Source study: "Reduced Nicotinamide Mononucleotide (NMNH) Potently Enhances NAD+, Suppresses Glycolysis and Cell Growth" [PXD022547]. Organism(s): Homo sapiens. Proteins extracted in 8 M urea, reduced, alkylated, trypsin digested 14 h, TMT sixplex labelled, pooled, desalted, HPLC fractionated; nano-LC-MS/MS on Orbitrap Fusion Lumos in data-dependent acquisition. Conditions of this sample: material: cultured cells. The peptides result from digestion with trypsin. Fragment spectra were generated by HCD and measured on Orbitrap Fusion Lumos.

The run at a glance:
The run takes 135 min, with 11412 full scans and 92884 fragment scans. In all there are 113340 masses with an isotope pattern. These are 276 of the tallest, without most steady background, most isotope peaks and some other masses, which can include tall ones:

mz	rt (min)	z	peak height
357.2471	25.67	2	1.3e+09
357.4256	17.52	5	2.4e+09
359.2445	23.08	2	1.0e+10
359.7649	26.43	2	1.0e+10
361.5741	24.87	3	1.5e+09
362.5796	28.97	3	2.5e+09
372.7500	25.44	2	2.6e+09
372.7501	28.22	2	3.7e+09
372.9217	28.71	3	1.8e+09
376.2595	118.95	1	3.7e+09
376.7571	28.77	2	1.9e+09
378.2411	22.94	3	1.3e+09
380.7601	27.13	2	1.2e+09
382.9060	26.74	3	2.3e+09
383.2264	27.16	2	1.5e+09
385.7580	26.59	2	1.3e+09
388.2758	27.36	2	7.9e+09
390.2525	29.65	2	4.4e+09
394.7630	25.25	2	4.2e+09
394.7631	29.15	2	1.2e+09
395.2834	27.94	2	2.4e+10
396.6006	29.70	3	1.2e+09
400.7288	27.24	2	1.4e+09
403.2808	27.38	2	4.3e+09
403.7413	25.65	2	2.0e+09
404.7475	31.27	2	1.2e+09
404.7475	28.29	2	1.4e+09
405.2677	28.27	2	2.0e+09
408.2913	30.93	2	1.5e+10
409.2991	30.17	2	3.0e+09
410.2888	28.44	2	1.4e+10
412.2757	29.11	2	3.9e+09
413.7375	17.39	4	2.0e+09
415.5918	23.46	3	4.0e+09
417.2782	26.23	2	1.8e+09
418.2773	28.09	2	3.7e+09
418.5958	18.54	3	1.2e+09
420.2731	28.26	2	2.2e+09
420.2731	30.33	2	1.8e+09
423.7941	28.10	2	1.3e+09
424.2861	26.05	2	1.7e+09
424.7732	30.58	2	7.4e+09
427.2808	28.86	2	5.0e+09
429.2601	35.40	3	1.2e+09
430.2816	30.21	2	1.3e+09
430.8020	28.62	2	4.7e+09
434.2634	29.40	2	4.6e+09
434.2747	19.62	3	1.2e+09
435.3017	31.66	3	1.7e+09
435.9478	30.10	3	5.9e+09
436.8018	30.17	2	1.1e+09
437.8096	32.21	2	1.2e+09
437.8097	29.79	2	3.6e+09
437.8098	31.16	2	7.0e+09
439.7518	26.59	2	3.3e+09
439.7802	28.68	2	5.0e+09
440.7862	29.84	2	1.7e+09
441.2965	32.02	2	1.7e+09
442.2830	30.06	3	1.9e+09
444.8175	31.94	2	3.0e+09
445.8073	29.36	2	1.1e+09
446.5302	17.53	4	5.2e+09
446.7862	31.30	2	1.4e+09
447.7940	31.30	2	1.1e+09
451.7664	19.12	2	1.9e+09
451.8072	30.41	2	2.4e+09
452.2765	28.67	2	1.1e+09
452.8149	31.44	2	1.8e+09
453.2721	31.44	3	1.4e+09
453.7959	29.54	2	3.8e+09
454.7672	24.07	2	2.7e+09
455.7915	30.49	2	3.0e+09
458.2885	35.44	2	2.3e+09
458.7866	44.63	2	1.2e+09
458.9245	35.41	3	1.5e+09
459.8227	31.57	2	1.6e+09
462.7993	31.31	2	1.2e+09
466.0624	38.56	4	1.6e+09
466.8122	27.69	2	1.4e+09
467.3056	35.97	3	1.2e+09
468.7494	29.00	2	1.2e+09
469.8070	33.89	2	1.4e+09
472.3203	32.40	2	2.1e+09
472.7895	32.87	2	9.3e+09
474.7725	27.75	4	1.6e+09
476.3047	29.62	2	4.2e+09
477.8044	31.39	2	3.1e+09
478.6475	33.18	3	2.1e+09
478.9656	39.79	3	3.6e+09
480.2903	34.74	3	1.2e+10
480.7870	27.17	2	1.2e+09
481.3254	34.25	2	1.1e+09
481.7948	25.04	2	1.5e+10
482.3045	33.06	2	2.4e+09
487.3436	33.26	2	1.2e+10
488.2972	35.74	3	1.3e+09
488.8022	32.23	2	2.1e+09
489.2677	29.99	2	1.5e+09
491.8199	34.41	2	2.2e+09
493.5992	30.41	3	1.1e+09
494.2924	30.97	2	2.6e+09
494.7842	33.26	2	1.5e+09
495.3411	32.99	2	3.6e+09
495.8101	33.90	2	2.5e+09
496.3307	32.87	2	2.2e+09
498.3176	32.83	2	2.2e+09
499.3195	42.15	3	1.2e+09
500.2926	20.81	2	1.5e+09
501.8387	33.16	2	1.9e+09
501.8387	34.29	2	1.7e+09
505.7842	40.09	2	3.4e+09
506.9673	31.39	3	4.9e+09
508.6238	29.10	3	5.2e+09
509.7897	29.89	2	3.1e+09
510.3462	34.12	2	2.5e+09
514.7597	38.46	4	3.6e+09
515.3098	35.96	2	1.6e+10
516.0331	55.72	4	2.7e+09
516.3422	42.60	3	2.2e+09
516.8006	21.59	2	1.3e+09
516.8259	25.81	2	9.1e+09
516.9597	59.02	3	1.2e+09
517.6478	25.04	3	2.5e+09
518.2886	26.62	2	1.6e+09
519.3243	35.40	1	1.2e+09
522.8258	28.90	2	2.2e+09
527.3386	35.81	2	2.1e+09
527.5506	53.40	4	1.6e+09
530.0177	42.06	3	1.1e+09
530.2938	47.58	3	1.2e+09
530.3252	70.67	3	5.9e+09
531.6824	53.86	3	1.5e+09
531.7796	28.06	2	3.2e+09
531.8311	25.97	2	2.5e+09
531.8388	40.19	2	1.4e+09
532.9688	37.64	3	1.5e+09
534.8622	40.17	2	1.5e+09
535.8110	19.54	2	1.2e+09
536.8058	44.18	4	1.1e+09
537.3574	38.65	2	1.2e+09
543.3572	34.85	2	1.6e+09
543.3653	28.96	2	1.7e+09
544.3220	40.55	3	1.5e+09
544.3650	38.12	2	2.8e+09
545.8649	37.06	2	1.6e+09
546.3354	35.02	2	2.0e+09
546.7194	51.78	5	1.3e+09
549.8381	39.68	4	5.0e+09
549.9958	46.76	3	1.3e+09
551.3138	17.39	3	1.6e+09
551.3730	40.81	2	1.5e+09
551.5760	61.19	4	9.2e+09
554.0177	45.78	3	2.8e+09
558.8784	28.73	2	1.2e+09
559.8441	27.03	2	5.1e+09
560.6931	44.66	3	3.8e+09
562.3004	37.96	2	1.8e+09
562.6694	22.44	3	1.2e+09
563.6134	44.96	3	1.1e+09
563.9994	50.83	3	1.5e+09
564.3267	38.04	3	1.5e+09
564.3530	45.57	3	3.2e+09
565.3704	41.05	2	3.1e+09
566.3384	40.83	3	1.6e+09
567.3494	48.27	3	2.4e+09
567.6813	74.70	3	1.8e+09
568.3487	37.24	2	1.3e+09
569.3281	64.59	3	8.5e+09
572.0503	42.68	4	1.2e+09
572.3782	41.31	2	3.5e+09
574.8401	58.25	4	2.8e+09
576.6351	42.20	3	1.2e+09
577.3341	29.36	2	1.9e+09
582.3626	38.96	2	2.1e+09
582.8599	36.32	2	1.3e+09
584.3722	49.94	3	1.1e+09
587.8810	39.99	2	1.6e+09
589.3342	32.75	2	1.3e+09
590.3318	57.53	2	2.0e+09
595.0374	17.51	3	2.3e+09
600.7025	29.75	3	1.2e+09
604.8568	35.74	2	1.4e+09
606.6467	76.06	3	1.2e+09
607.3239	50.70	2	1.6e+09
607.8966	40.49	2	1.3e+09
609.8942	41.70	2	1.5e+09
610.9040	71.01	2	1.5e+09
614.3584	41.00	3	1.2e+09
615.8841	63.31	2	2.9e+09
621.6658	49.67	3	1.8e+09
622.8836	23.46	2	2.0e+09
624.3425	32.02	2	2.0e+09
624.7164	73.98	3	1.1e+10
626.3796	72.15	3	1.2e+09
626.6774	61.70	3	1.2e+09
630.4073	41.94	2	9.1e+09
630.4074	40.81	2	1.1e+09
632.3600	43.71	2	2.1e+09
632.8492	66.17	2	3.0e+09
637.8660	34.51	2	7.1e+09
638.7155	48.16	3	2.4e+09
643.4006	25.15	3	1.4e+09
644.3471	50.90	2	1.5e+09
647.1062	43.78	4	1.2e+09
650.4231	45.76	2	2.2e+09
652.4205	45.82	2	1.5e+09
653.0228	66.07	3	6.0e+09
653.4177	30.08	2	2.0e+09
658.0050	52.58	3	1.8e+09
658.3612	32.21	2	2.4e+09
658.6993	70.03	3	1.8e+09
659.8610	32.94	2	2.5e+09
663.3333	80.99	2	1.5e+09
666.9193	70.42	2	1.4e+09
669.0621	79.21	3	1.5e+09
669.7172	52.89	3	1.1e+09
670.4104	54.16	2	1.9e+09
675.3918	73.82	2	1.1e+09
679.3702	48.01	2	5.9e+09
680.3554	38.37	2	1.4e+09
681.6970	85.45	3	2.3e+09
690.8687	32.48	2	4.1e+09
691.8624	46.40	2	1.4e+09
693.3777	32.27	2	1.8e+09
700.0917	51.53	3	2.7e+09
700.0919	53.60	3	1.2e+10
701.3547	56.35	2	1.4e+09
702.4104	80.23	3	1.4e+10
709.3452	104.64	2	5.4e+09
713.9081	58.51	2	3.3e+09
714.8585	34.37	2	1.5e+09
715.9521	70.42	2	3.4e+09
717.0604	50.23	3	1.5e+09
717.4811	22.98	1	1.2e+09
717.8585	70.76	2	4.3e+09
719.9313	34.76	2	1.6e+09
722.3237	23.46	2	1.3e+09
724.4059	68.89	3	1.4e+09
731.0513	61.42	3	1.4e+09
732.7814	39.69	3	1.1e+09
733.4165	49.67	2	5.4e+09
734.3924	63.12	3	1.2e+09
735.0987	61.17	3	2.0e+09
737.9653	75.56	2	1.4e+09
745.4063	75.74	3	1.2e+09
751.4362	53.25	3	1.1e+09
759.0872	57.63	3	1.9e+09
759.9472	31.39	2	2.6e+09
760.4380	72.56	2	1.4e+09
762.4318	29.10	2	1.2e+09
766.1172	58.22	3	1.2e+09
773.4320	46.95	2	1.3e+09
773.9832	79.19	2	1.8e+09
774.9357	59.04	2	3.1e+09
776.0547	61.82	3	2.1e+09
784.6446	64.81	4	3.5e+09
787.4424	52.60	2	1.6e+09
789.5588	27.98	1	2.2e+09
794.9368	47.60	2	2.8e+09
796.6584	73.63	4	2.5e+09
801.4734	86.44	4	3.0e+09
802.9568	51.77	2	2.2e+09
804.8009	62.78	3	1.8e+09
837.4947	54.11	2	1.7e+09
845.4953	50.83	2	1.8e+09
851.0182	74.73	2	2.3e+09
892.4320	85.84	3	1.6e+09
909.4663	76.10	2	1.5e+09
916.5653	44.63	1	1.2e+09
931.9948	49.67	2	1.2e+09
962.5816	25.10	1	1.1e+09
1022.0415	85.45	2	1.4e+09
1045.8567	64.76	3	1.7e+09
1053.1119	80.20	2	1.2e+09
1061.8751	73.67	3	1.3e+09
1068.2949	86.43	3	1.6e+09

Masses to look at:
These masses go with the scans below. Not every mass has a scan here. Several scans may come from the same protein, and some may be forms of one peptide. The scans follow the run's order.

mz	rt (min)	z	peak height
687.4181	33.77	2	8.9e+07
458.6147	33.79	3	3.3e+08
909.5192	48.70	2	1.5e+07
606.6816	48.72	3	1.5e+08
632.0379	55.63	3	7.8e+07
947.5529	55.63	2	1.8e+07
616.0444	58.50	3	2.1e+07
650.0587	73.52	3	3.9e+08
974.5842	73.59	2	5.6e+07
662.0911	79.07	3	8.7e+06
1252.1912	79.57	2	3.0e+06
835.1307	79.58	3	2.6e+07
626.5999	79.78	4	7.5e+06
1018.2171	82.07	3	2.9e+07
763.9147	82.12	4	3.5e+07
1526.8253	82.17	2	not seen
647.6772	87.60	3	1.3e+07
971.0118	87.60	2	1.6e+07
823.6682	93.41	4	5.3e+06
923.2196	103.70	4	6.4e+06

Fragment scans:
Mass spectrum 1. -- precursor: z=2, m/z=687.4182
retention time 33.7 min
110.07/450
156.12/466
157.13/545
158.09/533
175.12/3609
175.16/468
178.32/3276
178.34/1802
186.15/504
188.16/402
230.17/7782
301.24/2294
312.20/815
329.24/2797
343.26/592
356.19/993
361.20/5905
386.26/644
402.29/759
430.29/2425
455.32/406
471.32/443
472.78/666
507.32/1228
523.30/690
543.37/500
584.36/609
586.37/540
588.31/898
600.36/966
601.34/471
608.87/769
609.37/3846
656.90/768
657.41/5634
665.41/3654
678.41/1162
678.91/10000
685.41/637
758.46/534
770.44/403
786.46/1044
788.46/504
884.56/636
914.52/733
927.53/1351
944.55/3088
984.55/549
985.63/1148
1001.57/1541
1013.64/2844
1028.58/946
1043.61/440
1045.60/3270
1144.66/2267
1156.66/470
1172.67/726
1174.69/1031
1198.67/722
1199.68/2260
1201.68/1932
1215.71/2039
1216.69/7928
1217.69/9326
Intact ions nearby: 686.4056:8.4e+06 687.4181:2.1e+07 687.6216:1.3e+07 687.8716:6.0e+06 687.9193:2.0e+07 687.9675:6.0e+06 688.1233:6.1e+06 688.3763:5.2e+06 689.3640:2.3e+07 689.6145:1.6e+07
Putative peptide: (+229.16)-VTPK(+229.16)EWR, 55%
Interpreted peaks: 158.09 [y(1)-NH3], 175.12 [y(1)], 230.17 [tag ion], 301.24 [a(1)], 329.24 [b(1)], 361.20 [y(2)], 402.29 [a(2)], 430.29 [b(2)], 472.78 [y(5)^2+], 507.32 [b(5)^2+], 523.30 [y(6)^2+], 584.36 [int PK(+229.16)E], 600.36 [b(6)^2+], 678.41 [precursor-H2O^2+], 678.91 [precursor-NH3^2+], 685.41 [int TPK(+229.16)E], 770.44 [int PK(+229.16)EW], 927.53 [y(5)-NH3], 944.55 [y(5)], 1013.64 [b(5)], 1028.58 [y(6)-NH3], 1045.60 [y(6)]

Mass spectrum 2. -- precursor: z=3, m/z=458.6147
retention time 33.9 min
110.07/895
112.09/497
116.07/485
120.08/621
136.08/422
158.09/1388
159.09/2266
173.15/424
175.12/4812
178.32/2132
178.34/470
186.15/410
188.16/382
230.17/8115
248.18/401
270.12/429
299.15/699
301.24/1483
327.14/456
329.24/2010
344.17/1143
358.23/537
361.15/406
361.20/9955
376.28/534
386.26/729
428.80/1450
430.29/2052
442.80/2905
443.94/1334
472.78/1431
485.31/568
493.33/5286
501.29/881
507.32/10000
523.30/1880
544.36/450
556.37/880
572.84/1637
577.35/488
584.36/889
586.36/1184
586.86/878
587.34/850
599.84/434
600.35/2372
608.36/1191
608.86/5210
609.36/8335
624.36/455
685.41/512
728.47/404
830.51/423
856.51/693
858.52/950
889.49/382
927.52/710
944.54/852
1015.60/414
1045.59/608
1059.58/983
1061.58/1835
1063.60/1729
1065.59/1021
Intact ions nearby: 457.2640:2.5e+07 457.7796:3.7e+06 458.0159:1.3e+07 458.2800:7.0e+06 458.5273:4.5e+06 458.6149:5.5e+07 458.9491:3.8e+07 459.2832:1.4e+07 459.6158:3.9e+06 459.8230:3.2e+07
Putative peptide: (+229.16)-VTPK(+229.16)EWR, 99%
Interpreted peaks: 112.09 [R-NH3 immonium], 158.09 [y(1)-NH3], 159.09 [W immonium], 175.12 [y(1)], 230.17 [tag ion], 301.24 [a(1)], 329.24 [b(1)], 344.17 [y(2)-NH3], 361.20 [y(2)], 430.29 [b(2)], 442.80 [b(4)^2+], 472.78 [y(5)^2+], 507.32 [b(5)^2+], 523.30 [y(6)^2+], 556.37 [int TPK(+229.16)], 584.36 [int PK(+229.16)E], 685.41 [int TPK(+229.16)E], 927.52 [y(5)-NH3], 944.54 [y(5)], 1045.59 [y(6)]

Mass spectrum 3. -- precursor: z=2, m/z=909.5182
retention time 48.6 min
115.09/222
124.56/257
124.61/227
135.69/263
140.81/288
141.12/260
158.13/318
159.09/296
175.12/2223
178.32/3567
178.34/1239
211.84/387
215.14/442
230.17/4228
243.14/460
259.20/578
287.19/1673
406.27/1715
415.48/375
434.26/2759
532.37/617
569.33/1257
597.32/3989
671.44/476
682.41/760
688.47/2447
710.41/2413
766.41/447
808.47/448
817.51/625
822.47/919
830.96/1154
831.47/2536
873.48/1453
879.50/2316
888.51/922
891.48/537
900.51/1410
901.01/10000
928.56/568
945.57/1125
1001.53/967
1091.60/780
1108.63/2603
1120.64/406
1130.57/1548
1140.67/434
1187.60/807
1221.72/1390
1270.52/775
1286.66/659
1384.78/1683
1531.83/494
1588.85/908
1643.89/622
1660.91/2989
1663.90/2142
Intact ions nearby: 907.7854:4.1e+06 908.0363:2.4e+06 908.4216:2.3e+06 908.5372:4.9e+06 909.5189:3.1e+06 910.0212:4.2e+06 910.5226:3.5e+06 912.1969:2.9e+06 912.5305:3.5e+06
Putative peptide: (+229.16)-GFYIYQEGVK(+229.16)R, 99%
Interpreted peaks: 175.12 [y(1)], 230.17 [tag ion], 259.20 [a(1)], 287.19 [b(1)], 406.27 [a(2)], 434.26 [b(2)], 569.33 [a(3)], 597.32 [b(3)], 671.44 [y(4)-NH3], 682.41 [a(4)], 688.47 [y(4)], 710.41 [b(4)], 817.51 [y(5)], 822.47 [b(10)^2+], 873.48 [b(5)], 900.51 [precursor-H2O^2+], 901.01 [precursor-NH3^2+], 945.57 [y(6)], 1001.53 [b(6)], 1091.60 [y(7)-NH3], 1108.63 [y(7)], 1130.57 [b(7)], 1187.60 [b(8)], 1221.72 [y(8)], 1286.66 [b(9)], 1384.78 [y(9)]

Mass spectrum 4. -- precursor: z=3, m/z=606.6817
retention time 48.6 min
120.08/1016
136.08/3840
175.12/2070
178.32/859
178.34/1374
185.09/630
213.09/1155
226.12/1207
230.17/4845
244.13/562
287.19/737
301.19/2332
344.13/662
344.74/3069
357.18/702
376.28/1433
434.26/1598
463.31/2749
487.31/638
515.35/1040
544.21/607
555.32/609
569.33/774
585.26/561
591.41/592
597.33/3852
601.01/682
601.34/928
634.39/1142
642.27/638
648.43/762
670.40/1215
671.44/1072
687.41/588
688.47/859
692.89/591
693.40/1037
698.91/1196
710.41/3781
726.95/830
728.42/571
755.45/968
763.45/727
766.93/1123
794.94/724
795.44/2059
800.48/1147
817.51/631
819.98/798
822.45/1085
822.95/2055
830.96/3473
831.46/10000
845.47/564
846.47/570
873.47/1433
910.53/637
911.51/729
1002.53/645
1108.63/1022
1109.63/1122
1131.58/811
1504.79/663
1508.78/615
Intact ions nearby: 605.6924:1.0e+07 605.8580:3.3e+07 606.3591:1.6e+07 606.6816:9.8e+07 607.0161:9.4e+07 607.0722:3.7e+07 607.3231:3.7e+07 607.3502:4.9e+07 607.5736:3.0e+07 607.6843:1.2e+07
Same neutral mass as scan 3, at another charge and at about the same time. The peaks in common include scan 3's b(2), b(3), b(4), b(5), y(1), y(4), y(5) and y(7).
Putative peptide: (+229.16)-GFYIYQEGVK(+229.16)R, 99%
Interpreted peaks: 120.08 [F immonium], 136.08 [Y immonium], 175.12 [y(1)], 230.17 [tag ion], 287.19 [b(1)], 344.74 [y(4)^2+], 434.26 [b(2)], 515.35 [y(2)-NH3], 569.33 [a(3)], 597.33 [b(3)], 601.01 [precursor-NH3^3+], 601.34 [precursor-NH3^3+ isotope], 671.44 [y(4)-NH3], 688.47 [y(4)], 692.89 [y(9)^2+], 710.41 [b(4)], 800.48 [y(5)-NH3], 817.51 [y(5)], 873.47 [b(5)], 1108.63 [y(7)], 1109.63 [y(7) isotope]

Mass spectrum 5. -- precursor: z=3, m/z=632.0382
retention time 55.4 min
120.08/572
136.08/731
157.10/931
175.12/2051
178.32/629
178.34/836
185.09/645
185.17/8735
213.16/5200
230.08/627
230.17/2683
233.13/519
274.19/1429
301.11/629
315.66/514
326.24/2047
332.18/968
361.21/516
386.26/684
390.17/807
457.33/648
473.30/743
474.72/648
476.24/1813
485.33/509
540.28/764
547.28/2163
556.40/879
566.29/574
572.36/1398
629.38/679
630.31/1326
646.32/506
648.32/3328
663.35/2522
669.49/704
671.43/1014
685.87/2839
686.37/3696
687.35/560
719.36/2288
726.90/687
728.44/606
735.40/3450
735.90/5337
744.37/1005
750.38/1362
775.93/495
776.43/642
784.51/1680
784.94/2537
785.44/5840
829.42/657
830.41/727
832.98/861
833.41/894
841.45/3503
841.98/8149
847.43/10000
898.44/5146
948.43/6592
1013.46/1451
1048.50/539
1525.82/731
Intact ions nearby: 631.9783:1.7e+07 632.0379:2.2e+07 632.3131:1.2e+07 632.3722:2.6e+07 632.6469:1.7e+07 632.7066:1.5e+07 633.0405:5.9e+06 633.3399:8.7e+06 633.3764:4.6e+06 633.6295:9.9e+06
Putative peptide: VIIVVK(+229.16)DGPGFYTTR, 99%
Interpreted peaks: 120.08 [F immonium], 136.08 [Y immonium], 175.12 [y(1)], 185.17 [a(2)], 213.16 [b(2)], 230.17 [tag ion], 326.24 [b(3)], 540.28 [y(4)], 556.40 [int VVK(+229.16)], 572.36 [int VK(+229.16)D], 629.38 [int VK(+229.16)DG], 669.49 [int IVVK(+229.16)], 671.43 [int VVK(+229.16)D], 685.87 [y(10)^2+], 686.37 [y(10)^2+ isotope], 687.35 [y(5)], 735.40 [y(11)^2+], 735.90 [y(11)^2+ isotope], 744.37 [y(6)], 775.93 [y(12)-H2O^2+], 776.43 [y(12)-NH3^2+], 784.94 [y(12)^2+], 898.44 [y(8)], 1013.46 [y(9)]

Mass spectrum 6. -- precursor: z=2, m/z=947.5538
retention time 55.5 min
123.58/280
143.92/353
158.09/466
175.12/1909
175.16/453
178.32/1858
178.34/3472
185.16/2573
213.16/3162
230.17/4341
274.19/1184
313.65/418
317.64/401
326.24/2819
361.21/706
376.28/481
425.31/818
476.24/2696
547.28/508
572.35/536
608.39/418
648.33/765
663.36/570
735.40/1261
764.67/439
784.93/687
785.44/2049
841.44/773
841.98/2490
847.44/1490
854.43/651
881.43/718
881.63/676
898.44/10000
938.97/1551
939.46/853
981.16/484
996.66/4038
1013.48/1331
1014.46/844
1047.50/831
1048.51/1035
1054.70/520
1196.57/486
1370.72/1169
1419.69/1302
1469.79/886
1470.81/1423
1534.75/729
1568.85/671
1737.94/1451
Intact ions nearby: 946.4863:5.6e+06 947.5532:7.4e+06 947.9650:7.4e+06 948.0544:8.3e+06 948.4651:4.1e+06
Same neutral mass as scan 5, in a different charge state and at about the same time. Shared peaks include scan 5's b(2), b(3), y(1), y(8), y(9), y(11)^2+ and y(12)^2+.
Putative peptide: VIIVVK(+229.16)DGPGFYTTR, 99%
Interpreted peaks: 158.09 [y(1)-NH3], 175.12 [y(1)], 185.16 [a(2)], 213.16 [b(2)], 230.17 [tag ion], 326.24 [b(3)], 425.31 [b(4)], 735.40 [y(11)^2+], 784.93 [y(12)^2+], 881.63 [b(6)], 898.44 [y(8)], 996.66 [b(7)], 1013.48 [y(9)], 1370.72 [y(10)], 1469.79 [y(11)], 1470.81 [y(11) isotope], 1568.85 [y(12)]

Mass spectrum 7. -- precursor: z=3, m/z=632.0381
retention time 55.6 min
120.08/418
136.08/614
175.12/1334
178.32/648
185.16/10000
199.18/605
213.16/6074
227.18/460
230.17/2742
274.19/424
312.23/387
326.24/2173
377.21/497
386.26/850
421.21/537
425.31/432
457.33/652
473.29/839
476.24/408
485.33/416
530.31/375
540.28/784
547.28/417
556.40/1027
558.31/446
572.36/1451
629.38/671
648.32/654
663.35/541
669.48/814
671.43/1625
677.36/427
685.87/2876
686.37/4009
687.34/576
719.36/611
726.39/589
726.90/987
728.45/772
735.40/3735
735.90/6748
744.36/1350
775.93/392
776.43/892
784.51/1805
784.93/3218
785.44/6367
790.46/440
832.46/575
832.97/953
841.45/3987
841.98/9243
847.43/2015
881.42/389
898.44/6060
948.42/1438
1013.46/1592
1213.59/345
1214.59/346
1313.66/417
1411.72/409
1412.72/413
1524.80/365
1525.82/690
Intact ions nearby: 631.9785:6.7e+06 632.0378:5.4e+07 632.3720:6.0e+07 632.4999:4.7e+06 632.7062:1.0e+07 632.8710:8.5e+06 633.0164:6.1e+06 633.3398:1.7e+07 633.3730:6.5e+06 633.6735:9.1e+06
The same precursor as scan 5 and at about the same time. The peaks in common include that scan's y(4), y(5), y(6), y(8), y(9), y(10)^2+, y(11)^2+ and y(12)^2+.
Putative peptide: VIIVVK(+229.16)DGPGFYTTR, 99%
Interpreted peaks: 120.08 [F immonium], 136.08 [Y immonium], 175.12 [y(1)], 185.16 [a(2)], 199.18 [int II-CO], 213.16 [b(2)], 227.18 [int II], 230.17 [tag ion], 312.23 [int IVV], 326.24 [b(3)], 377.21 [y(3)], 421.21 [y(7)^2+], 425.31 [b(4)], 457.33 [int VK(+229.16)], 473.29 [int K(+229.16)D], 530.31 [int K(+229.16)DG], 540.28 [y(4)], 556.40 [int VVK(+229.16)], 572.36 [int VK(+229.16)D], 629.38 [int VK(+229.16)DG], 669.48 [int IVVK(+229.16)], 671.43 [int VVK(+229.16)D], 685.87 [y(10)^2+], 686.37 [y(10)^2+ isotope], 687.34 [y(5)], 726.39 [y(11)-H2O^2+], 726.90 [y(11)-NH3^2+], 735.40 [y(11)^2+], 744.36 [y(6)], 775.93 [y(12)-H2O^2+], 784.93 [y(12)^2+], 832.46 [y(13)-H2O^2+], 832.97 [y(13)-NH3^2+], 881.42 [y(8)-NH3], 898.44 [y(8)], 1013.46 [y(9)]

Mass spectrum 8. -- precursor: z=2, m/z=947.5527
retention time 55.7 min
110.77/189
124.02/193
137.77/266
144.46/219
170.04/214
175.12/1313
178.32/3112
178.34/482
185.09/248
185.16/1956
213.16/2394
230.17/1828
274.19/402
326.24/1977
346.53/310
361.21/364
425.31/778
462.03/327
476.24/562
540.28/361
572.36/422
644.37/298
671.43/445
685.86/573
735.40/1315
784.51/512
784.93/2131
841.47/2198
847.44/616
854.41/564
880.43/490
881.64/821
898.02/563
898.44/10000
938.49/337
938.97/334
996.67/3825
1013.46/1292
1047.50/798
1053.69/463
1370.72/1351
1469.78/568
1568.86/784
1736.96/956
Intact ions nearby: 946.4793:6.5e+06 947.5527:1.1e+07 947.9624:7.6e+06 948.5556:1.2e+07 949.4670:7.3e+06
The same neutral mass as scan 7, in a different charge state and at about the same time. Recurring here: scan 7's b(4), y(1), y(4), y(8), y(9), y(10)^2+, y(11)^2+ and y(12)^2+.
Putative peptide: VIIVVK(+229.16)DGPGFYTTR, 99%
Interpreted peaks: 175.12 [y(1)], 185.16 [a(2)], 213.16 [b(2)], 230.17 [tag ion], 326.24 [b(3)], 425.31 [b(4)], 540.28 [y(4)], 572.36 [int VK(+229.16)D], 671.43 [int VVK(+229.16)D], 685.86 [y(10)^2+], 735.40 [y(11)^2+], 784.93 [y(12)^2+], 841.47 [y(13)^2+], 880.43 [y(8)-H2O], 881.64 [b(6)], 898.02 [y(14)^2+], 898.44 [y(8)], 996.67 [b(7)], 1013.46 [y(9)], 1053.69 [b(8)], 1370.72 [y(10)], 1568.86 [y(12)]

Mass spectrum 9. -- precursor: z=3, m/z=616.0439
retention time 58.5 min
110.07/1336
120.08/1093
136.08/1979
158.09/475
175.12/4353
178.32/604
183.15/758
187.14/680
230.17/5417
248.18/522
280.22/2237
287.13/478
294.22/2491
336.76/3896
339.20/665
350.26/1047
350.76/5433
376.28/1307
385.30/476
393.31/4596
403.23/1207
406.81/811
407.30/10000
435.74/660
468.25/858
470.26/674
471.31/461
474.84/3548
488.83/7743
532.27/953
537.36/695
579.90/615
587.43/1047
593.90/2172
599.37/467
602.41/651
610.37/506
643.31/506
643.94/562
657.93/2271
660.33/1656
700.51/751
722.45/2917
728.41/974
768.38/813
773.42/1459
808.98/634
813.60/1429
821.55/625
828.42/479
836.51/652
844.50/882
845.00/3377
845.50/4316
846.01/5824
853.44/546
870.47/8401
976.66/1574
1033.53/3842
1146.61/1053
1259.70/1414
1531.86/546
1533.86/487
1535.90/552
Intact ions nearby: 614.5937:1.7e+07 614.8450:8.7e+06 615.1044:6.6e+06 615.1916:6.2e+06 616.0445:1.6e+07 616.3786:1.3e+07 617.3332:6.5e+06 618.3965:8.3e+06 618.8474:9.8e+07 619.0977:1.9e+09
Putative peptide: (+229.16)-K(+229.16)LLYPLQEVER, 99%
Interpreted peaks: 136.08 [Y immonium], 158.09 [y(1)-NH3], 175.12 [y(1)], 230.17 [tag ion], 287.13 [y(2)-NH3], 294.22 [b(1)^2+], 339.20 [int PLQ], 350.76 [b(2)^2+], 403.23 [y(3)], 407.30 [b(3)^2+], 435.74 [y(7)^2+], 468.25 [int PLQE], 470.26 [int LQEV], 488.83 [b(4)^2+], 532.27 [y(4)], 537.36 [b(5)^2+], 587.43 [b(1)], 593.90 [b(6)^2+], 610.37 [precursor-NH3^3+], 643.31 [y(5)-NH3], 657.93 [b(7)^2+], 660.33 [y(5)], 700.51 [b(2)], 722.45 [b(8)^2+], 773.42 [y(6)], 813.60 [b(3)], 836.51 [b(10)^2+], 853.44 [y(7)-NH3], 870.47 [y(7)], 976.66 [b(4)], 1033.53 [y(8)], 1146.61 [y(9)], 1259.70 [y(10)]

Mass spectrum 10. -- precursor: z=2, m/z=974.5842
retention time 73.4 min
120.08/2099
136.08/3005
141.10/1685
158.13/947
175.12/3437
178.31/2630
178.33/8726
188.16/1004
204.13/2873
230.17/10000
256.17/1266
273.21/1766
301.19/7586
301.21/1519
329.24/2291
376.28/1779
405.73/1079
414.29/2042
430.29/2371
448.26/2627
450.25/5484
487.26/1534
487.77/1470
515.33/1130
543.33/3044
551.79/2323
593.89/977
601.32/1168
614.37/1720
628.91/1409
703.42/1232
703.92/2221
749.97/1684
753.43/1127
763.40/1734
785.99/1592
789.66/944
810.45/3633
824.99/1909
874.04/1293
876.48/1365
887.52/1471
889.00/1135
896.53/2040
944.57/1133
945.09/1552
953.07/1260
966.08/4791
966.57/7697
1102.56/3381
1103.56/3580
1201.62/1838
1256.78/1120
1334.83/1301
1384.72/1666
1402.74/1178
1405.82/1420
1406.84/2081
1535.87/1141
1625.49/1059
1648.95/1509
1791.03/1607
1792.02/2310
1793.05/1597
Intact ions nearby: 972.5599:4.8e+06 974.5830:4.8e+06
Putative peptide: (+229.16)-ALEATK(+229.16)LAIEAGFR, 99%
Interpreted peaks: 120.08 [F immonium], 175.12 [y(1)], 230.17 [tag ion], 273.21 [a(1)], 301.21 [b(1)], 414.29 [b(2)], 450.25 [y(4)], 515.33 [a(3)], 543.33 [b(3)], 614.37 [b(4)], 628.91 [b(8)^2+], 703.42 [y(11)^2+], 749.97 [b(10)^2+], 763.40 [y(7)], 876.48 [y(8)], 887.52 [b(13)^2+], 966.08 [precursor-NH3^2+], 966.57 [precursor-NH3^2+ isotope], 1256.78 [b(8)], 1405.82 [y(11)]

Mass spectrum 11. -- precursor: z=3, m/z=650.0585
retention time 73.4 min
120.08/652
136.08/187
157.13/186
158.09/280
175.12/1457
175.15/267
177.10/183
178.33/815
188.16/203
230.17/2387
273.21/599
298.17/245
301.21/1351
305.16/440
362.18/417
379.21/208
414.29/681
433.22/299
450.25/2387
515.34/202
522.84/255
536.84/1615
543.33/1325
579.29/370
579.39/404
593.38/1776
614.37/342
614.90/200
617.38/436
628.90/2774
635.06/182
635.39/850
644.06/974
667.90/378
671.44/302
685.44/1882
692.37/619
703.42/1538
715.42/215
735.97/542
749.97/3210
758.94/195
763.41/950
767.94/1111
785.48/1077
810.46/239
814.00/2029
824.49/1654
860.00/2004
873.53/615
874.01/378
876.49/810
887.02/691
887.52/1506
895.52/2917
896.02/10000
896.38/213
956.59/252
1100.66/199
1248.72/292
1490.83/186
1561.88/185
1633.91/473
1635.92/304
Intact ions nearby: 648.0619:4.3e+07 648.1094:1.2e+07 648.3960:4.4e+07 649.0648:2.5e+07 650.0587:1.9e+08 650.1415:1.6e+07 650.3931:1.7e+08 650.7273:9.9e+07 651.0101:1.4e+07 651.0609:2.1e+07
The same neutral mass as scan 10, in a different charge state and at about the same time. Recurring here: scan 10's b(4), b(8)^2+, b(10)^2+, y(1), y(4), y(7), y(8) and y(11)^2+.
Putative peptide: (+229.16)-ALEATK(+229.16)LAIEAGFR, 99%
Interpreted peaks: 120.08 [F immonium], 158.09 [y(1)-NH3], 175.12 [y(1)], 230.17 [tag ion], 273.21 [a(1)], 301.21 [b(1)], 305.16 [y(2)-NH3], 362.18 [y(3)-NH3], 379.21 [y(3)], 414.29 [b(2)], 433.22 [y(4)-NH3], 450.25 [y(4)], 515.34 [a(3)], 536.84 [b(6)^2+], 543.33 [b(3)], 579.29 [y(5)], 593.38 [b(7)^2+], 614.37 [b(4)], 617.38 [y(9)^2+], 628.90 [b(8)^2+], 644.06 [precursor-H2O^3+], 667.90 [y(10)^2+], 685.44 [b(9)^2+], 692.37 [y(6)], 703.42 [y(11)^2+], 715.42 [b(5)], 749.97 [b(10)^2+], 758.94 [y(12)-H2O^2+], 763.41 [y(7)], 767.94 [y(12)^2+], 785.48 [b(11)^2+], 814.00 [b(12)^2+], 824.49 [y(13)^2+], 876.49 [y(8)]

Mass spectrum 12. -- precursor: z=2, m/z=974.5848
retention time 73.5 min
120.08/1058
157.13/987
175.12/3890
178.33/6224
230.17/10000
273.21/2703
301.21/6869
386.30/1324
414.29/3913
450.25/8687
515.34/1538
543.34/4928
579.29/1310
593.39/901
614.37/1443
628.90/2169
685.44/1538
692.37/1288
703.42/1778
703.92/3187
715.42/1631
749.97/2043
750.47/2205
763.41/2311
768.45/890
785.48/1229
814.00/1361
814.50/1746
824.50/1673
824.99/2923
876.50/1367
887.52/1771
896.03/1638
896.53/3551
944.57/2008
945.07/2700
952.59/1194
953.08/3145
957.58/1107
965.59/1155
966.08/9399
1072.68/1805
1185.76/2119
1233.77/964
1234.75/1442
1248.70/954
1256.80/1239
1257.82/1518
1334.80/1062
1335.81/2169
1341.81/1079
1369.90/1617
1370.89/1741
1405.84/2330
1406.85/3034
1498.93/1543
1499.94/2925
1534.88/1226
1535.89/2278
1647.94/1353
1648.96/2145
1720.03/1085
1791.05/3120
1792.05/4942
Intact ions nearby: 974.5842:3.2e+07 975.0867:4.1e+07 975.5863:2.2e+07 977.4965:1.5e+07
The same precursor as scan 10 and at about the same time. The peaks in common include scan 10's b(8)^2+, b(10)^2+, y(1), y(4), y(7), y(8), y(11) and y(11)^2+.
Putative peptide: (+229.16)-ALEATK(+229.16)LAIEAGFR, 99%
Interpreted peaks: 120.08 [F immonium], 175.12 [y(1)], 230.17 [tag ion], 273.21 [a(1)], 301.21 [b(1)], 386.30 [a(2)], 414.29 [b(2)], 450.25 [y(4)], 515.34 [a(3)], 543.34 [b(3)], 579.29 [y(5)], 593.39 [b(7)^2+], 614.37 [b(4)], 628.90 [b(8)^2+], 685.44 [b(9)^2+], 692.37 [y(6)], 703.42 [y(11)^2+], 715.42 [b(5)], 749.97 [b(10)^2+], 750.47 [b(10)^2+ isotope], 763.41 [y(7)], 785.48 [b(11)^2+], 814.00 [b(12)^2+], 814.50 [b(12)^2+ isotope], 824.50 [y(13)^2+], 824.99 [y(13)^2+ isotope], 876.50 [y(8)], 965.59 [precursor-H2O^2+], 966.08 [precursor-NH3^2+], 1072.68 [b(6)], 1185.76 [b(7)], 1233.77 [y(9)], 1256.80 [b(8)], 1334.80 [y(10)], 1369.90 [b(9)], 1405.84 [y(11)], 1406.85 [y(11) isotope], 1498.93 [b(10)], 1534.88 [y(12)]

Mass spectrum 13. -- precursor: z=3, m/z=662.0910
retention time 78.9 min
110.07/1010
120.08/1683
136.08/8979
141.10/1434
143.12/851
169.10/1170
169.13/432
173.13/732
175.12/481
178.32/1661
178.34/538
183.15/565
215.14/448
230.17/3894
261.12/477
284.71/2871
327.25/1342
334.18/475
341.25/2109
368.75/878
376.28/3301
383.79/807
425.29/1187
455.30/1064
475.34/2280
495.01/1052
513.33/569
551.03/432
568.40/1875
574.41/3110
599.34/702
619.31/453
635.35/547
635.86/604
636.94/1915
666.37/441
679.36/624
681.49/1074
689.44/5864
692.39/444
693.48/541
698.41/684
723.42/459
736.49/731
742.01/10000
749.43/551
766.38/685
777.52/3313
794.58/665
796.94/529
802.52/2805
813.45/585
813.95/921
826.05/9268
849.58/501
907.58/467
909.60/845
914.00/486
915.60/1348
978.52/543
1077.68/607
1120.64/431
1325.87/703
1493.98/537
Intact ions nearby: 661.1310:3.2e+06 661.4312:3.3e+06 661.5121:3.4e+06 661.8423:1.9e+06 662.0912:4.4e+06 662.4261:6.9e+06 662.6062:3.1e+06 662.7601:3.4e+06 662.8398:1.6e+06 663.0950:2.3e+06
Putative peptide: GLYPAPLK(+229.16)IIDVVK(+229.16), 99%
Interpreted peaks: 136.08 [Y immonium], 141.10 [int PA-CO], 143.12 [a(2)], 169.10 [int PA], 230.17 [tag ion], 261.12 [int YP], 334.18 [b(3)], 376.28 [y(1)], 475.34 [y(2)], 551.03 [y(11)^3+], 568.40 [int PLK(+229.16)], 574.41 [y(3)], 636.94 [y(7)^2+], 681.49 [int PLK(+229.16)I], 689.44 [y(4)], 693.48 [y(8)^2+], 736.49 [int PAPLK(+229.16)], 742.01 [y(9)^2+], 777.52 [y(10)^2+], 794.58 [int PLK(+229.16)II], 802.52 [y(5)], 826.05 [y(11)^2+], 849.58 [int PAPLK(+229.16)I], 907.58 [y(12)^2+], 909.60 [int PLK(+229.16)IID], 915.60 [y(6)]

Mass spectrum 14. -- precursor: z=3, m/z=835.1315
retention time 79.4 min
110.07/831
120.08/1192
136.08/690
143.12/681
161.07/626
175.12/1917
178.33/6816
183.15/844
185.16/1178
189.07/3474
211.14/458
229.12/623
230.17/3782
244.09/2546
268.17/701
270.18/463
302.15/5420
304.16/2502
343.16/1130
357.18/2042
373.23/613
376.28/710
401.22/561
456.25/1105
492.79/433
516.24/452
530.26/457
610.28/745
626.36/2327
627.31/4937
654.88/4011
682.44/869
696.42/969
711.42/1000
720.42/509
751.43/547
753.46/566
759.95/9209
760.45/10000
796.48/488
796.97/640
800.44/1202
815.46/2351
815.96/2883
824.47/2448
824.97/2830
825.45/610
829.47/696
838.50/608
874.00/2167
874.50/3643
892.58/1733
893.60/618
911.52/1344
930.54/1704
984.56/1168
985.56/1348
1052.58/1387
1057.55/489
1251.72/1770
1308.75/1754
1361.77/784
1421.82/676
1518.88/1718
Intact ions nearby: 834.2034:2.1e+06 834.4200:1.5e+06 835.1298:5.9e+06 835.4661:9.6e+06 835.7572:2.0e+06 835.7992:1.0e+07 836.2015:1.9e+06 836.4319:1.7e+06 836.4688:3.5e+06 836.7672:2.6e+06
Putative peptide: MGLVDQLVEPLGPGLK(+229.16)PPEER, 99%
Interpreted peaks: 161.07 [a(2)], 175.12 [y(1)], 183.15 [int PL-CO], 189.07 [b(2)], 211.14 [int PL], 229.12 [int VE], 230.17 [tag ion], 244.09 [int DQ], 268.17 [int PLG], 270.18 [int GLV], 302.15 [b(3)], 304.16 [y(2)], 343.16 [int VDQ], 357.18 [int DQL], 373.23 [a(4)], 401.22 [b(4)], 456.25 [int LVDQ], 492.79 [y(6)^2+], 516.24 [b(5)], 610.28 [y(5)-NH3], 626.36 [y(9)^2+], 627.31 [y(5)], 654.88 [y(10)^2+], 711.42 [y(11)^2+], 751.43 [y(12)-NH3^2+], 759.95 [y(12)^2+], 760.45 [y(12)^2+ isotope], 815.46 [y(13)-H2O^2+], 815.96 [y(13)-H2O^2+ isotope], 824.47 [y(13)^2+], 824.97 [y(13)^2+ isotope], 874.00 [y(14)^2+], 874.50 [y(14)^2+ isotope], 930.54 [y(15)^2+], 984.56 [y(6)], 985.56 [y(16)-H2O^2+], 1251.72 [y(9)], 1308.75 [y(10)], 1421.82 [y(11)], 1518.88 [y(12)]

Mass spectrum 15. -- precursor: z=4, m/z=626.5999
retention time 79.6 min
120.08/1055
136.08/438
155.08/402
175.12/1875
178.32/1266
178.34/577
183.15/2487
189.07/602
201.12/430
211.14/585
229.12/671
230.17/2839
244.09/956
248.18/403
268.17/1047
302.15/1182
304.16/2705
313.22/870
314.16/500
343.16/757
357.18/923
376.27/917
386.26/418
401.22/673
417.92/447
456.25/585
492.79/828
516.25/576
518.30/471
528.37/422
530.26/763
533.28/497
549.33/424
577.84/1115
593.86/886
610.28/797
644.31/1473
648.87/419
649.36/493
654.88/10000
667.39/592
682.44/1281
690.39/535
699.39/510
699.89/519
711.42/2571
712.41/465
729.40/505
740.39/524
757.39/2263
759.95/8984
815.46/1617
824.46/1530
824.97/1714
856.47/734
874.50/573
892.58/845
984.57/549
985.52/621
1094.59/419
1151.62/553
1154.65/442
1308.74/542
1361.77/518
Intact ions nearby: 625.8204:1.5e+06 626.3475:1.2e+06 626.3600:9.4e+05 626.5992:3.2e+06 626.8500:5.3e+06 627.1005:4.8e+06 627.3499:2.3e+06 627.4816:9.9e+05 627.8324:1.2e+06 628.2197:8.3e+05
The same neutral mass as scan 14, at another charge and at about the same time. Shared peaks include scan 14's y(2), y(6), y(6)^2+, y(10), y(10)^2+, y(11)^2+, y(12)^2+ and y(13)^2+.
Putative peptide: MGLVDQLVEPLGPGLK(+229.16)PPEER, 99%
Interpreted peaks: 155.08 [int GP], 175.12 [y(1)], 183.15 [int PL-CO], 189.07 [b(2)], 201.12 [int VE-CO], 211.14 [int PL], 229.12 [int VE], 230.17 [tag ion], 244.09 [int DQ], 268.17 [int PLG], 302.15 [b(3)], 304.16 [y(2)], 314.16 [y(5)^2+], 343.16 [int VDQ], 357.18 [int DQL], 401.22 [b(4)], 417.92 [y(9)^3+], 456.25 [int LVDQ], 492.79 [y(6)^2+], 516.25 [b(5)], 528.37 [int GLK(+229.16)], 530.26 [y(4)], 549.33 [y(7)^2+], 577.84 [y(8)^2+], 610.28 [y(5)-NH3], 644.31 [b(6)], 654.88 [y(10)^2+], 711.42 [y(11)^2+], 729.40 [a(7)], 757.39 [b(7)], 759.95 [y(12)^2+], 815.46 [y(13)-H2O^2+], 824.46 [y(13)^2+], 824.97 [y(13)^2+ isotope], 856.47 [b(8)], 984.57 [y(6)], 1308.74 [y(10)]

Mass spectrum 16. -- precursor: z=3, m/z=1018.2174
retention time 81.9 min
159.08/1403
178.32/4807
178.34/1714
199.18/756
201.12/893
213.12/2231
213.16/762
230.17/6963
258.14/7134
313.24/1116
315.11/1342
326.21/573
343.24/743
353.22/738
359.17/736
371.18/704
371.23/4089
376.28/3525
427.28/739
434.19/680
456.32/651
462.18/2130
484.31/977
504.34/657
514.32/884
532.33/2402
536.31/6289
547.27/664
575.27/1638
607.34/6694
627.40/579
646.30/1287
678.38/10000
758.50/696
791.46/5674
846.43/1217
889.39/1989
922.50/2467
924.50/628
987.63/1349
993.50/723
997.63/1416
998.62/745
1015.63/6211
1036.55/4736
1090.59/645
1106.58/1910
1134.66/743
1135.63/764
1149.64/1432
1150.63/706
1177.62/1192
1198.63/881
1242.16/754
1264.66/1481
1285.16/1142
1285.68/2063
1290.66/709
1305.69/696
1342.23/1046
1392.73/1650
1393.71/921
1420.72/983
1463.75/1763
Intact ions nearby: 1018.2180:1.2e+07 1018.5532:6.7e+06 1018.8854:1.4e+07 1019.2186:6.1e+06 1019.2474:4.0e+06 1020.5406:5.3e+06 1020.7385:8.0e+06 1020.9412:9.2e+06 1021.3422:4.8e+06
Putative peptide: SAVLISSK(+229.16)PGC(+57.02)FIAGADINMLAAC(+57.02)K(+229.16), 99%
Interpreted peaks: 159.08 [b(2)], 201.12 [int IS], 213.16 [int VL], 230.17 [tag ion], 258.14 [b(3)], 315.11 [int PGC(+57.02)], 343.24 [a(4)], 353.22 [b(4)-H2O], 359.17 [int INM], 371.23 [b(4)], 376.28 [y(1)], 456.32 [a(5)], 462.18 [int PGC(+57.02)F], 484.31 [b(5)], 514.32 [int SSK(+229.16)-H2O], 532.33 [int SSK(+229.16)], 536.31 [y(2)], 575.27 [int PGC(+57.02)FI], 607.34 [y(3)], 646.30 [int PGC(+57.02)FIA], 678.38 [y(4)], 791.46 [y(5)], 922.50 [y(6)], 997.63 [b(8)-H2O], 998.62 [b(8)-NH3], 1015.63 [b(8)], 1036.55 [y(7)], 1149.64 [y(8)], 1264.66 [y(9)], 1285.16 [y(20)^2+], 1285.68 [y(20)^2+ isotope], 1392.73 [y(11)], 1463.75 [y(12)]

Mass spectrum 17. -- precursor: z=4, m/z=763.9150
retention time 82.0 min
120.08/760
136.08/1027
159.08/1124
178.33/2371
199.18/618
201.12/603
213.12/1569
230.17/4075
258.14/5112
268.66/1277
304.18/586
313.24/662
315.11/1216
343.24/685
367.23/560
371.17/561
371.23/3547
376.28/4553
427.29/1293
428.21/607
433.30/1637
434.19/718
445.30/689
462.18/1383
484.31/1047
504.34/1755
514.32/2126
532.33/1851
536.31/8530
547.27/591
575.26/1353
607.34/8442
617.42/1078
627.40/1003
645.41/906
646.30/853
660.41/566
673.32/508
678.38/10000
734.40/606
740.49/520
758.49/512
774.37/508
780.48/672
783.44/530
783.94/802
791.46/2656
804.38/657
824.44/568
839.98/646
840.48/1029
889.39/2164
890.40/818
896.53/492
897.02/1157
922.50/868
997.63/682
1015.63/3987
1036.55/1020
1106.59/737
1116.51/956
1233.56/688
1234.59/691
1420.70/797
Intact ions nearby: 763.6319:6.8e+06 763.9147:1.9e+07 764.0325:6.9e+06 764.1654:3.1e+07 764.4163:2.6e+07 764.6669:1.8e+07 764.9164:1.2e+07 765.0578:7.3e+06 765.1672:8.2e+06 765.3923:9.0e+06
Same neutral mass as scan 16, in a different charge state and at about the same time. Recurring here: that scan's b(8), y(1), y(2), y(3), y(4), y(5), y(6) and y(7).
Putative peptide: SAVLISSK(+229.16)PGC(+57.02)FIAGADINMLAAC(+57.02)K(+229.16), 99%
Interpreted peaks: 120.08 [F immonium], 159.08 [b(2)], 201.12 [int IS], 230.17 [tag ion], 258.14 [b(3)], 268.66 [y(2)^2+], 304.18 [y(3)^2+], 315.11 [int PGC(+57.02)], 343.24 [a(4)], 371.23 [b(4)], 376.28 [y(1)], 427.29 [int SK(+229.16)-H2O], 445.30 [int SK(+229.16)], 462.18 [int PGC(+57.02)F], 484.31 [b(5)], 514.32 [int SSK(+229.16)-H2O], 532.33 [int SSK(+229.16)], 536.31 [y(2)], 575.26 [int PGC(+57.02)FI], 607.34 [y(3)], 645.41 [int ISSK(+229.16)], 646.30 [int PGC(+57.02)FIA], 678.38 [y(4)], 791.46 [y(5)], 922.50 [y(6)], 997.63 [b(8)-H2O], 1015.63 [b(8)], 1036.55 [y(7)]

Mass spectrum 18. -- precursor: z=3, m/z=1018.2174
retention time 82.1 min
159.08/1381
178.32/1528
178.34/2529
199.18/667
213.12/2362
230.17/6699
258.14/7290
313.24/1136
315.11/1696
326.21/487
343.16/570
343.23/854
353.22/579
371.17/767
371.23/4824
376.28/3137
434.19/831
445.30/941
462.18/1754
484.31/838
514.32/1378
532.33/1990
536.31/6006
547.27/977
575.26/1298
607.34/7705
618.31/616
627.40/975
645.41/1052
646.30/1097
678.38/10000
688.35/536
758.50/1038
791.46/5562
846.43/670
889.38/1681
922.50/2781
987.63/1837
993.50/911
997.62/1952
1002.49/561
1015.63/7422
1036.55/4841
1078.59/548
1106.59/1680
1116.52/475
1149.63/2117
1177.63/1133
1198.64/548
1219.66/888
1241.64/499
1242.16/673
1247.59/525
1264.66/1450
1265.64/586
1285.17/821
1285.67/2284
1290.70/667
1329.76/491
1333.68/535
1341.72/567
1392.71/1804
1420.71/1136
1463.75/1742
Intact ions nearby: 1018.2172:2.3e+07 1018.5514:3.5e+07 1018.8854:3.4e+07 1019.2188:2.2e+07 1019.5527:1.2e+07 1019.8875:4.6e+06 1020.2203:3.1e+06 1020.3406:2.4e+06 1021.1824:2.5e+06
Same precursor as scan 16 and at about the same time. Shared peaks include scan 16's y(5), y(6), y(7), y(8), y(9), y(11), y(12) and y(20)^2+.
Putative peptide: SAVLISSK(+229.16)PGC(+57.02)FIAGADINMLAAC(+57.02)K(+229.16), 99%
Interpreted peaks: 159.08 [b(2)], 230.17 [tag ion], 258.14 [b(3)], 315.11 [int PGC(+57.02)], 343.16 [int DIN], 343.23 [a(4)], 353.22 [b(4)-H2O], 371.23 [b(4)], 376.28 [y(1)], 445.30 [int SK(+229.16)], 462.18 [int PGC(+57.02)F], 484.31 [b(5)], 514.32 [int SSK(+229.16)-H2O], 532.33 [int SSK(+229.16)], 536.31 [y(2)], 575.26 [int PGC(+57.02)FI], 607.34 [y(3)], 645.41 [int ISSK(+229.16)], 646.30 [int PGC(+57.02)FIA], 678.38 [y(4)], 688.35 [y(11)-NH3^2+], 791.46 [y(5)], 922.50 [y(6)], 987.63 [a(8)], 997.62 [b(8)-H2O], 1015.63 [b(8)], 1036.55 [y(7)], 1149.63 [y(8)], 1264.66 [y(9)], 1285.17 [y(20)^2+], 1285.67 [y(20)^2+ isotope], 1341.72 [y(21)^2+], 1392.71 [y(11)], 1463.75 [y(12)]

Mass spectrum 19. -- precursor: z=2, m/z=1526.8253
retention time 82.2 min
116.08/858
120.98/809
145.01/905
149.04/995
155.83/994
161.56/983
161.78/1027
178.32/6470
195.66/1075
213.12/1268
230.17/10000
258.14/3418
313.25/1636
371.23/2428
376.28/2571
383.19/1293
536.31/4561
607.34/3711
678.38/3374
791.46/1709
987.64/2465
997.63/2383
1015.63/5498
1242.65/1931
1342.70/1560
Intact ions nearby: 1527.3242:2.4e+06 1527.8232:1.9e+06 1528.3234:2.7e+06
The same neutral mass as scan 17, at another charge and at about the same time. The peaks in common include that scan's b(3), b(4), b(8), y(1), y(2), y(3), y(4) and y(5).
Putative peptide: SAVLISSK(+229.16)PGC(+57.02)FIAGADINMLAAC(+57.02)K(+229.16), 90%
Interpreted peaks: 230.17 [tag ion], 258.14 [b(3)], 371.23 [b(4)], 376.28 [y(1)], 536.31 [y(2)], 607.34 [y(3)], 678.38 [y(4)], 791.46 [y(5)], 987.64 [a(8)], 997.63 [b(8)-H2O], 1015.63 [b(8)]

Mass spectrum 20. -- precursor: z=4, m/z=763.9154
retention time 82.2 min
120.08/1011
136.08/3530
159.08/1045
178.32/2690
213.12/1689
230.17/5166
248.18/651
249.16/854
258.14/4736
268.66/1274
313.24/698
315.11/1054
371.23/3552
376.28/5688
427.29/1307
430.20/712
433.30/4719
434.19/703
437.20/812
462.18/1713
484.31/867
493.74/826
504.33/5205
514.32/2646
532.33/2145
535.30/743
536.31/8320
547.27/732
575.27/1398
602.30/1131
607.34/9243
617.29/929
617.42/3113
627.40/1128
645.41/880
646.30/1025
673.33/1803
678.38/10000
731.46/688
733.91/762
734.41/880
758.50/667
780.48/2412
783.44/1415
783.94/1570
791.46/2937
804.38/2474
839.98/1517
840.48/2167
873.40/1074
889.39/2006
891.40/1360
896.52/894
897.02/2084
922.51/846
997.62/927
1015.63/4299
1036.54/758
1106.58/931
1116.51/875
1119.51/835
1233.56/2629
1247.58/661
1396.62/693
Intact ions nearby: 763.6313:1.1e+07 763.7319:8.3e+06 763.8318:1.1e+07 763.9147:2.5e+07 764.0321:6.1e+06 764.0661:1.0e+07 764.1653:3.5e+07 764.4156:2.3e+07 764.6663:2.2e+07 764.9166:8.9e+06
Same precursor as scan 17 and at about the same time. Shared peaks include that scan's y(1), y(2), y(2)^2+, y(3), y(4), y(5), y(6) and y(7).
Putative peptide: SAVLISSK(+229.16)PGC(+57.02)FIAGADINMLAAC(+57.02)K(+229.16), 99%
Interpreted peaks: 120.08 [F immonium], 159.08 [b(2)], 230.17 [tag ion], 258.14 [b(3)], 268.66 [y(2)^2+], 315.11 [int PGC(+57.02)], 371.23 [b(4)], 376.28 [y(1)], 462.18 [int PGC(+57.02)F], 484.31 [b(5)], 514.32 [int SSK(+229.16)-H2O], 532.33 [int SSK(+229.16)], 536.31 [y(2)], 575.27 [int PGC(+57.02)FI], 607.34 [y(3)], 645.41 [int ISSK(+229.16)], 646.30 [int PGC(+57.02)FIA], 678.38 [y(4)], 791.46 [y(5)], 922.51 [y(6)], 997.62 [b(8)-H2O], 1015.63 [b(8)], 1036.54 [y(7)]

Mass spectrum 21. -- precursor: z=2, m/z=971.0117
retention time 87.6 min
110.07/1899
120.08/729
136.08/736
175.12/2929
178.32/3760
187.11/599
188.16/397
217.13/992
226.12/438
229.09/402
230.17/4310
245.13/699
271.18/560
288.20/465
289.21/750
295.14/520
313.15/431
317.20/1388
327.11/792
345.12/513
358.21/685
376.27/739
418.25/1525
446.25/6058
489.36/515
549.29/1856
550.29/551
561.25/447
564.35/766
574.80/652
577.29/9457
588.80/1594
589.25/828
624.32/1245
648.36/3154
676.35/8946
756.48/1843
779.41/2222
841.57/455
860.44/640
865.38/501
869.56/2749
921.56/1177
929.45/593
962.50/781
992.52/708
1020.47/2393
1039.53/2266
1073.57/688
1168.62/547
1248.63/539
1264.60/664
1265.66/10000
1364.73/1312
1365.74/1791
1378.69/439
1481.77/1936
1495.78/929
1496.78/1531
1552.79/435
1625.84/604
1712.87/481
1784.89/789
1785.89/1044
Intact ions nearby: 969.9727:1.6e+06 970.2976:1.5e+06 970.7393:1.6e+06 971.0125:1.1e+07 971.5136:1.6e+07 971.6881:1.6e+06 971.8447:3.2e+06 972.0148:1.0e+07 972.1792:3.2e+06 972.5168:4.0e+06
Putative peptide: (+229.16)-SEMVPSC(+57.02)PFIYIIR, 99%
Interpreted peaks: 120.08 [F immonium], 136.08 [Y immonium], 175.12 [y(1)], 217.13 [int PF-CO], 230.17 [tag ion], 245.13 [int PF], 271.18 [y(2)-NH3], 288.20 [y(2)], 289.21 [a(1)], 317.20 [b(1)], 327.11 [int PSC(+57.02)-H2O], 345.12 [int PSC(+57.02)], 358.21 [int PFI], 418.25 [a(2)], 446.25 [b(2)], 549.29 [a(3)], 564.35 [y(4)], 577.29 [b(3)], 589.25 [int PSC(+57.02)PF], 648.36 [a(4)], 676.35 [b(4)], 860.44 [b(6)], 921.56 [y(7)], 962.50 [precursor-NH3^2+], 1020.47 [b(7)], 1168.62 [y(9)], 1248.63 [y(10)-NH3], 1264.60 [b(9)], 1265.66 [y(10)], 1364.73 [y(11)], 1365.74 [y(11) isotope], 1495.78 [y(12)], 1496.78 [y(12) isotope]

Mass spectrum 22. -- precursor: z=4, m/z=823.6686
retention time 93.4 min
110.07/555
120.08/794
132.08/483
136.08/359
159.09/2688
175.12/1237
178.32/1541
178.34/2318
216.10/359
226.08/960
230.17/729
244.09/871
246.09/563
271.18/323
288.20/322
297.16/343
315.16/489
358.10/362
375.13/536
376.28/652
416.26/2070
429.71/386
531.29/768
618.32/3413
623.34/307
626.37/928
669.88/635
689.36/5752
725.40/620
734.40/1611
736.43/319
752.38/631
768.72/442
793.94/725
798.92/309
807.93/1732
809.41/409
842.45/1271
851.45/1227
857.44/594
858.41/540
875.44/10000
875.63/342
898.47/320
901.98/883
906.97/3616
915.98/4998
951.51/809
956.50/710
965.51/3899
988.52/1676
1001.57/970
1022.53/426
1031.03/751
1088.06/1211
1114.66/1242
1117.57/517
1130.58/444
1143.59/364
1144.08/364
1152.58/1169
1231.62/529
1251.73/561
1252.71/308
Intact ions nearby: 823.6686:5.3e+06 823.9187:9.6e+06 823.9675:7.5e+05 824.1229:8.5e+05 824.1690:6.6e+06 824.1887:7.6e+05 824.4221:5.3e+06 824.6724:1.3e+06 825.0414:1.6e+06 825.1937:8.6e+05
Putative peptide: VNTLSK(+229.16)ELHSEFSEVMNEIWASDQIR, 99%
Interpreted peaks: 110.07 [H immonium], 120.08 [F immonium], 159.09 [W immonium], 175.12 [y(1)], 216.10 [int NT], 226.08 [int NE-H2O], 230.17 [tag ion], 244.09 [int NE], 246.09 [int MN], 271.18 [y(2)-NH3], 288.20 [y(2)], 297.16 [b(3)-H2O], 315.16 [b(3)], 375.13 [int MNE], 416.26 [y(3)], 429.71 [y(7)-NH3^2+], 531.29 [y(4)], 618.32 [y(5)], 626.37 [b(9)^2+], 669.88 [b(10)^2+], 689.36 [y(6)], 725.40 [b(11)-H2O^2+], 734.40 [b(11)^2+], 768.72 [b(18)^3+], 798.92 [b(12)-H2O^2+], 807.93 [b(12)^2+], 842.45 [b(13)-H2O^2+], 851.45 [b(13)^2+], 857.44 [y(7)-H2O], 858.41 [y(7)-NH3], 875.44 [y(7)], 906.97 [b(14)-H2O^2+], 915.98 [b(14)^2+], 956.50 [b(15)-H2O^2+], 965.51 [b(15)^2+], 988.52 [y(8)], 1001.57 [b(7)], 1022.53 [b(16)-NH3^2+], 1031.03 [b(16)^2+], 1088.06 [b(17)^2+], 1114.66 [b(8)], 1117.57 [y(9)], 1144.08 [b(18)-NH3^2+], 1152.58 [b(18)^2+], 1231.62 [y(10)], 1251.73 [b(9)]

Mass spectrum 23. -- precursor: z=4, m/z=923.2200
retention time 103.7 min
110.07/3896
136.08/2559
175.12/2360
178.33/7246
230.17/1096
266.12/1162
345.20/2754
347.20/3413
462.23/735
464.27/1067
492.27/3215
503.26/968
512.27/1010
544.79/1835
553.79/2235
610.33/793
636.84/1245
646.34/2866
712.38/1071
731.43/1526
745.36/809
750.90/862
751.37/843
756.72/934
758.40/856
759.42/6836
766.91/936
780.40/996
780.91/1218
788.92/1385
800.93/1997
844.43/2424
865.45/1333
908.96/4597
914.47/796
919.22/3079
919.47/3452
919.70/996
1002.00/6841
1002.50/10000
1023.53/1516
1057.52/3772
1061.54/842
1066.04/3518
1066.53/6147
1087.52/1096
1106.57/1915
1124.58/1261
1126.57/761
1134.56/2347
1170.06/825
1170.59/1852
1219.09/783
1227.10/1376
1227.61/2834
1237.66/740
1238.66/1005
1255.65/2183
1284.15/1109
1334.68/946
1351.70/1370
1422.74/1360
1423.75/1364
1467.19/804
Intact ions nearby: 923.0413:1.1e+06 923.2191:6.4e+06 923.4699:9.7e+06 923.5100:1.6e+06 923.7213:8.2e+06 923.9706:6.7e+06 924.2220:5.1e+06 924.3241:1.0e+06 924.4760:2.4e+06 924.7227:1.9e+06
Putative peptide: (+229.16)-DFPGIYTTINAHQWSETVQPIMEALRDATR, 99%
Interpreted peaks: 110.07 [H immonium], 136.08 [Y immonium], 175.12 [y(1)], 230.17 [tag ion], 266.12 [int HQ], 345.20 [b(1)], 347.20 [y(3)], 462.23 [y(4)], 464.27 [a(2)], 492.27 [b(2)], 636.84 [y(11)^2+], 646.34 [b(4)], 731.43 [a(5)], 756.72 [y(19)^3+], 759.42 [b(5)], 780.40 [b(12)^2+], 780.91 [b(12)^2+ isotope], 800.93 [y(14)^2+], 844.43 [b(13)^2+], 865.45 [y(15)^2+], 908.96 [y(16)^2+], 914.47 [y(8)-NH3], 1002.00 [y(17)^2+], 1002.50 [y(17)^2+ isotope], 1023.53 [b(7)], 1057.52 [y(18)-NH3^2+], 1066.04 [y(18)^2+], 1066.53 [y(18)^2+ isotope], 1087.52 [b(17)-NH3^2+], 1106.57 [b(8)-H2O], 1124.58 [b(8)], 1134.56 [y(19)^2+], 1170.06 [y(20)^2+], 1227.10 [y(21)^2+], 1227.61 [y(21)^2+ isotope], 1237.66 [b(9)], 1238.66 [b(9) isotope], 1255.65 [y(11)-NH3], 1334.68 [b(10)-NH3], 1351.70 [b(10)], 1422.74 [b(11)], 1423.75 [b(11) isotope]

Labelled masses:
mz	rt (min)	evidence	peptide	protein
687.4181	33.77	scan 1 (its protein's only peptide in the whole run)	(+229.16)-VTPK(+229.16)EWR (uncertain)	COX7B, if the peptide is right (rests on one peptide)
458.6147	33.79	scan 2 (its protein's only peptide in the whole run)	(+229.16)-VTPK(+229.16)EWR	COX7B (rests on one peptide)
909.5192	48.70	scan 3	(+229.16)-GFYIYQEGVK(+229.16)R	HADHA
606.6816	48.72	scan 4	(+229.16)-GFYIYQEGVK(+229.16)R	HADHA
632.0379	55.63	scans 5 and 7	VIIVVK(+229.16)DGPGFYTTR	HADHA
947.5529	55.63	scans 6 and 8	VIIVVK(+229.16)DGPGFYTTR	HADHA
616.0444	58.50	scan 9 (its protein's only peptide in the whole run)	(+229.16)-K(+229.16)LLYPLQEVER	GTPBP8 (rests on one peptide)
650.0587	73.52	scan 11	(+229.16)-ALEATK(+229.16)LAIEAGFR	AKR1C1
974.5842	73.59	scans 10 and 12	(+229.16)-ALEATK(+229.16)LAIEAGFR	AKR1C1
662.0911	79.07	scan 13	GLYPAPLK(+229.16)IIDVVK(+229.16)	HADHA
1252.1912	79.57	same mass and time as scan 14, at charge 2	MGLVDQLVEPLGPGLK(+229.16)PPEER	HADHA
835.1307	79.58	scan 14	MGLVDQLVEPLGPGLK(+229.16)PPEER	HADHA
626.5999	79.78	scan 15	MGLVDQLVEPLGPGLK(+229.16)PPEER	HADHA
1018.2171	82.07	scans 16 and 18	SAVLISSK(+229.16)PGC(+57.02)FIAGADINMLAAC(+57.02)K(+229.16)	HADHA
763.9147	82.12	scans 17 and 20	SAVLISSK(+229.16)PGC(+57.02)FIAGADINMLAAC(+57.02)K(+229.16)	HADHA
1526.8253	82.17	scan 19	SAVLISSK(+229.16)PGC(+57.02)FIAGADINMLAAC(+57.02)K(+229.16)	HADHA
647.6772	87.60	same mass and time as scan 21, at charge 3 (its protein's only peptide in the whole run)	(+229.16)-SEMVPSC(+57.02)PFIYIIR	NUP85 (rests on one peptide)
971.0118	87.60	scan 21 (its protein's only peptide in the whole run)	(+229.16)-SEMVPSC(+57.02)PFIYIIR	NUP85 (rests on one peptide)
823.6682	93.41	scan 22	VNTLSK(+229.16)ELHSEFSEVMNEIWASDQIR	HADHA
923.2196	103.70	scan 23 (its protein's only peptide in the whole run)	(+229.16)-DFPGIYTTINAHQWSETVQPIMEALRDATR	COPS8 (rests on one peptide)

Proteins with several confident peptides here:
- Scans 3, 4, 5, 6, 7, 8, 13, 14, 15, 16, 17, 18, 19, 20 and 22: 6 peptides of Trifunctional enzyme subunit alpha, mitochondrial (HADHA, P40939). These scans cover residues 61-111, 215-235, 296-309, 535-549 and 635-645 of its 763 residues.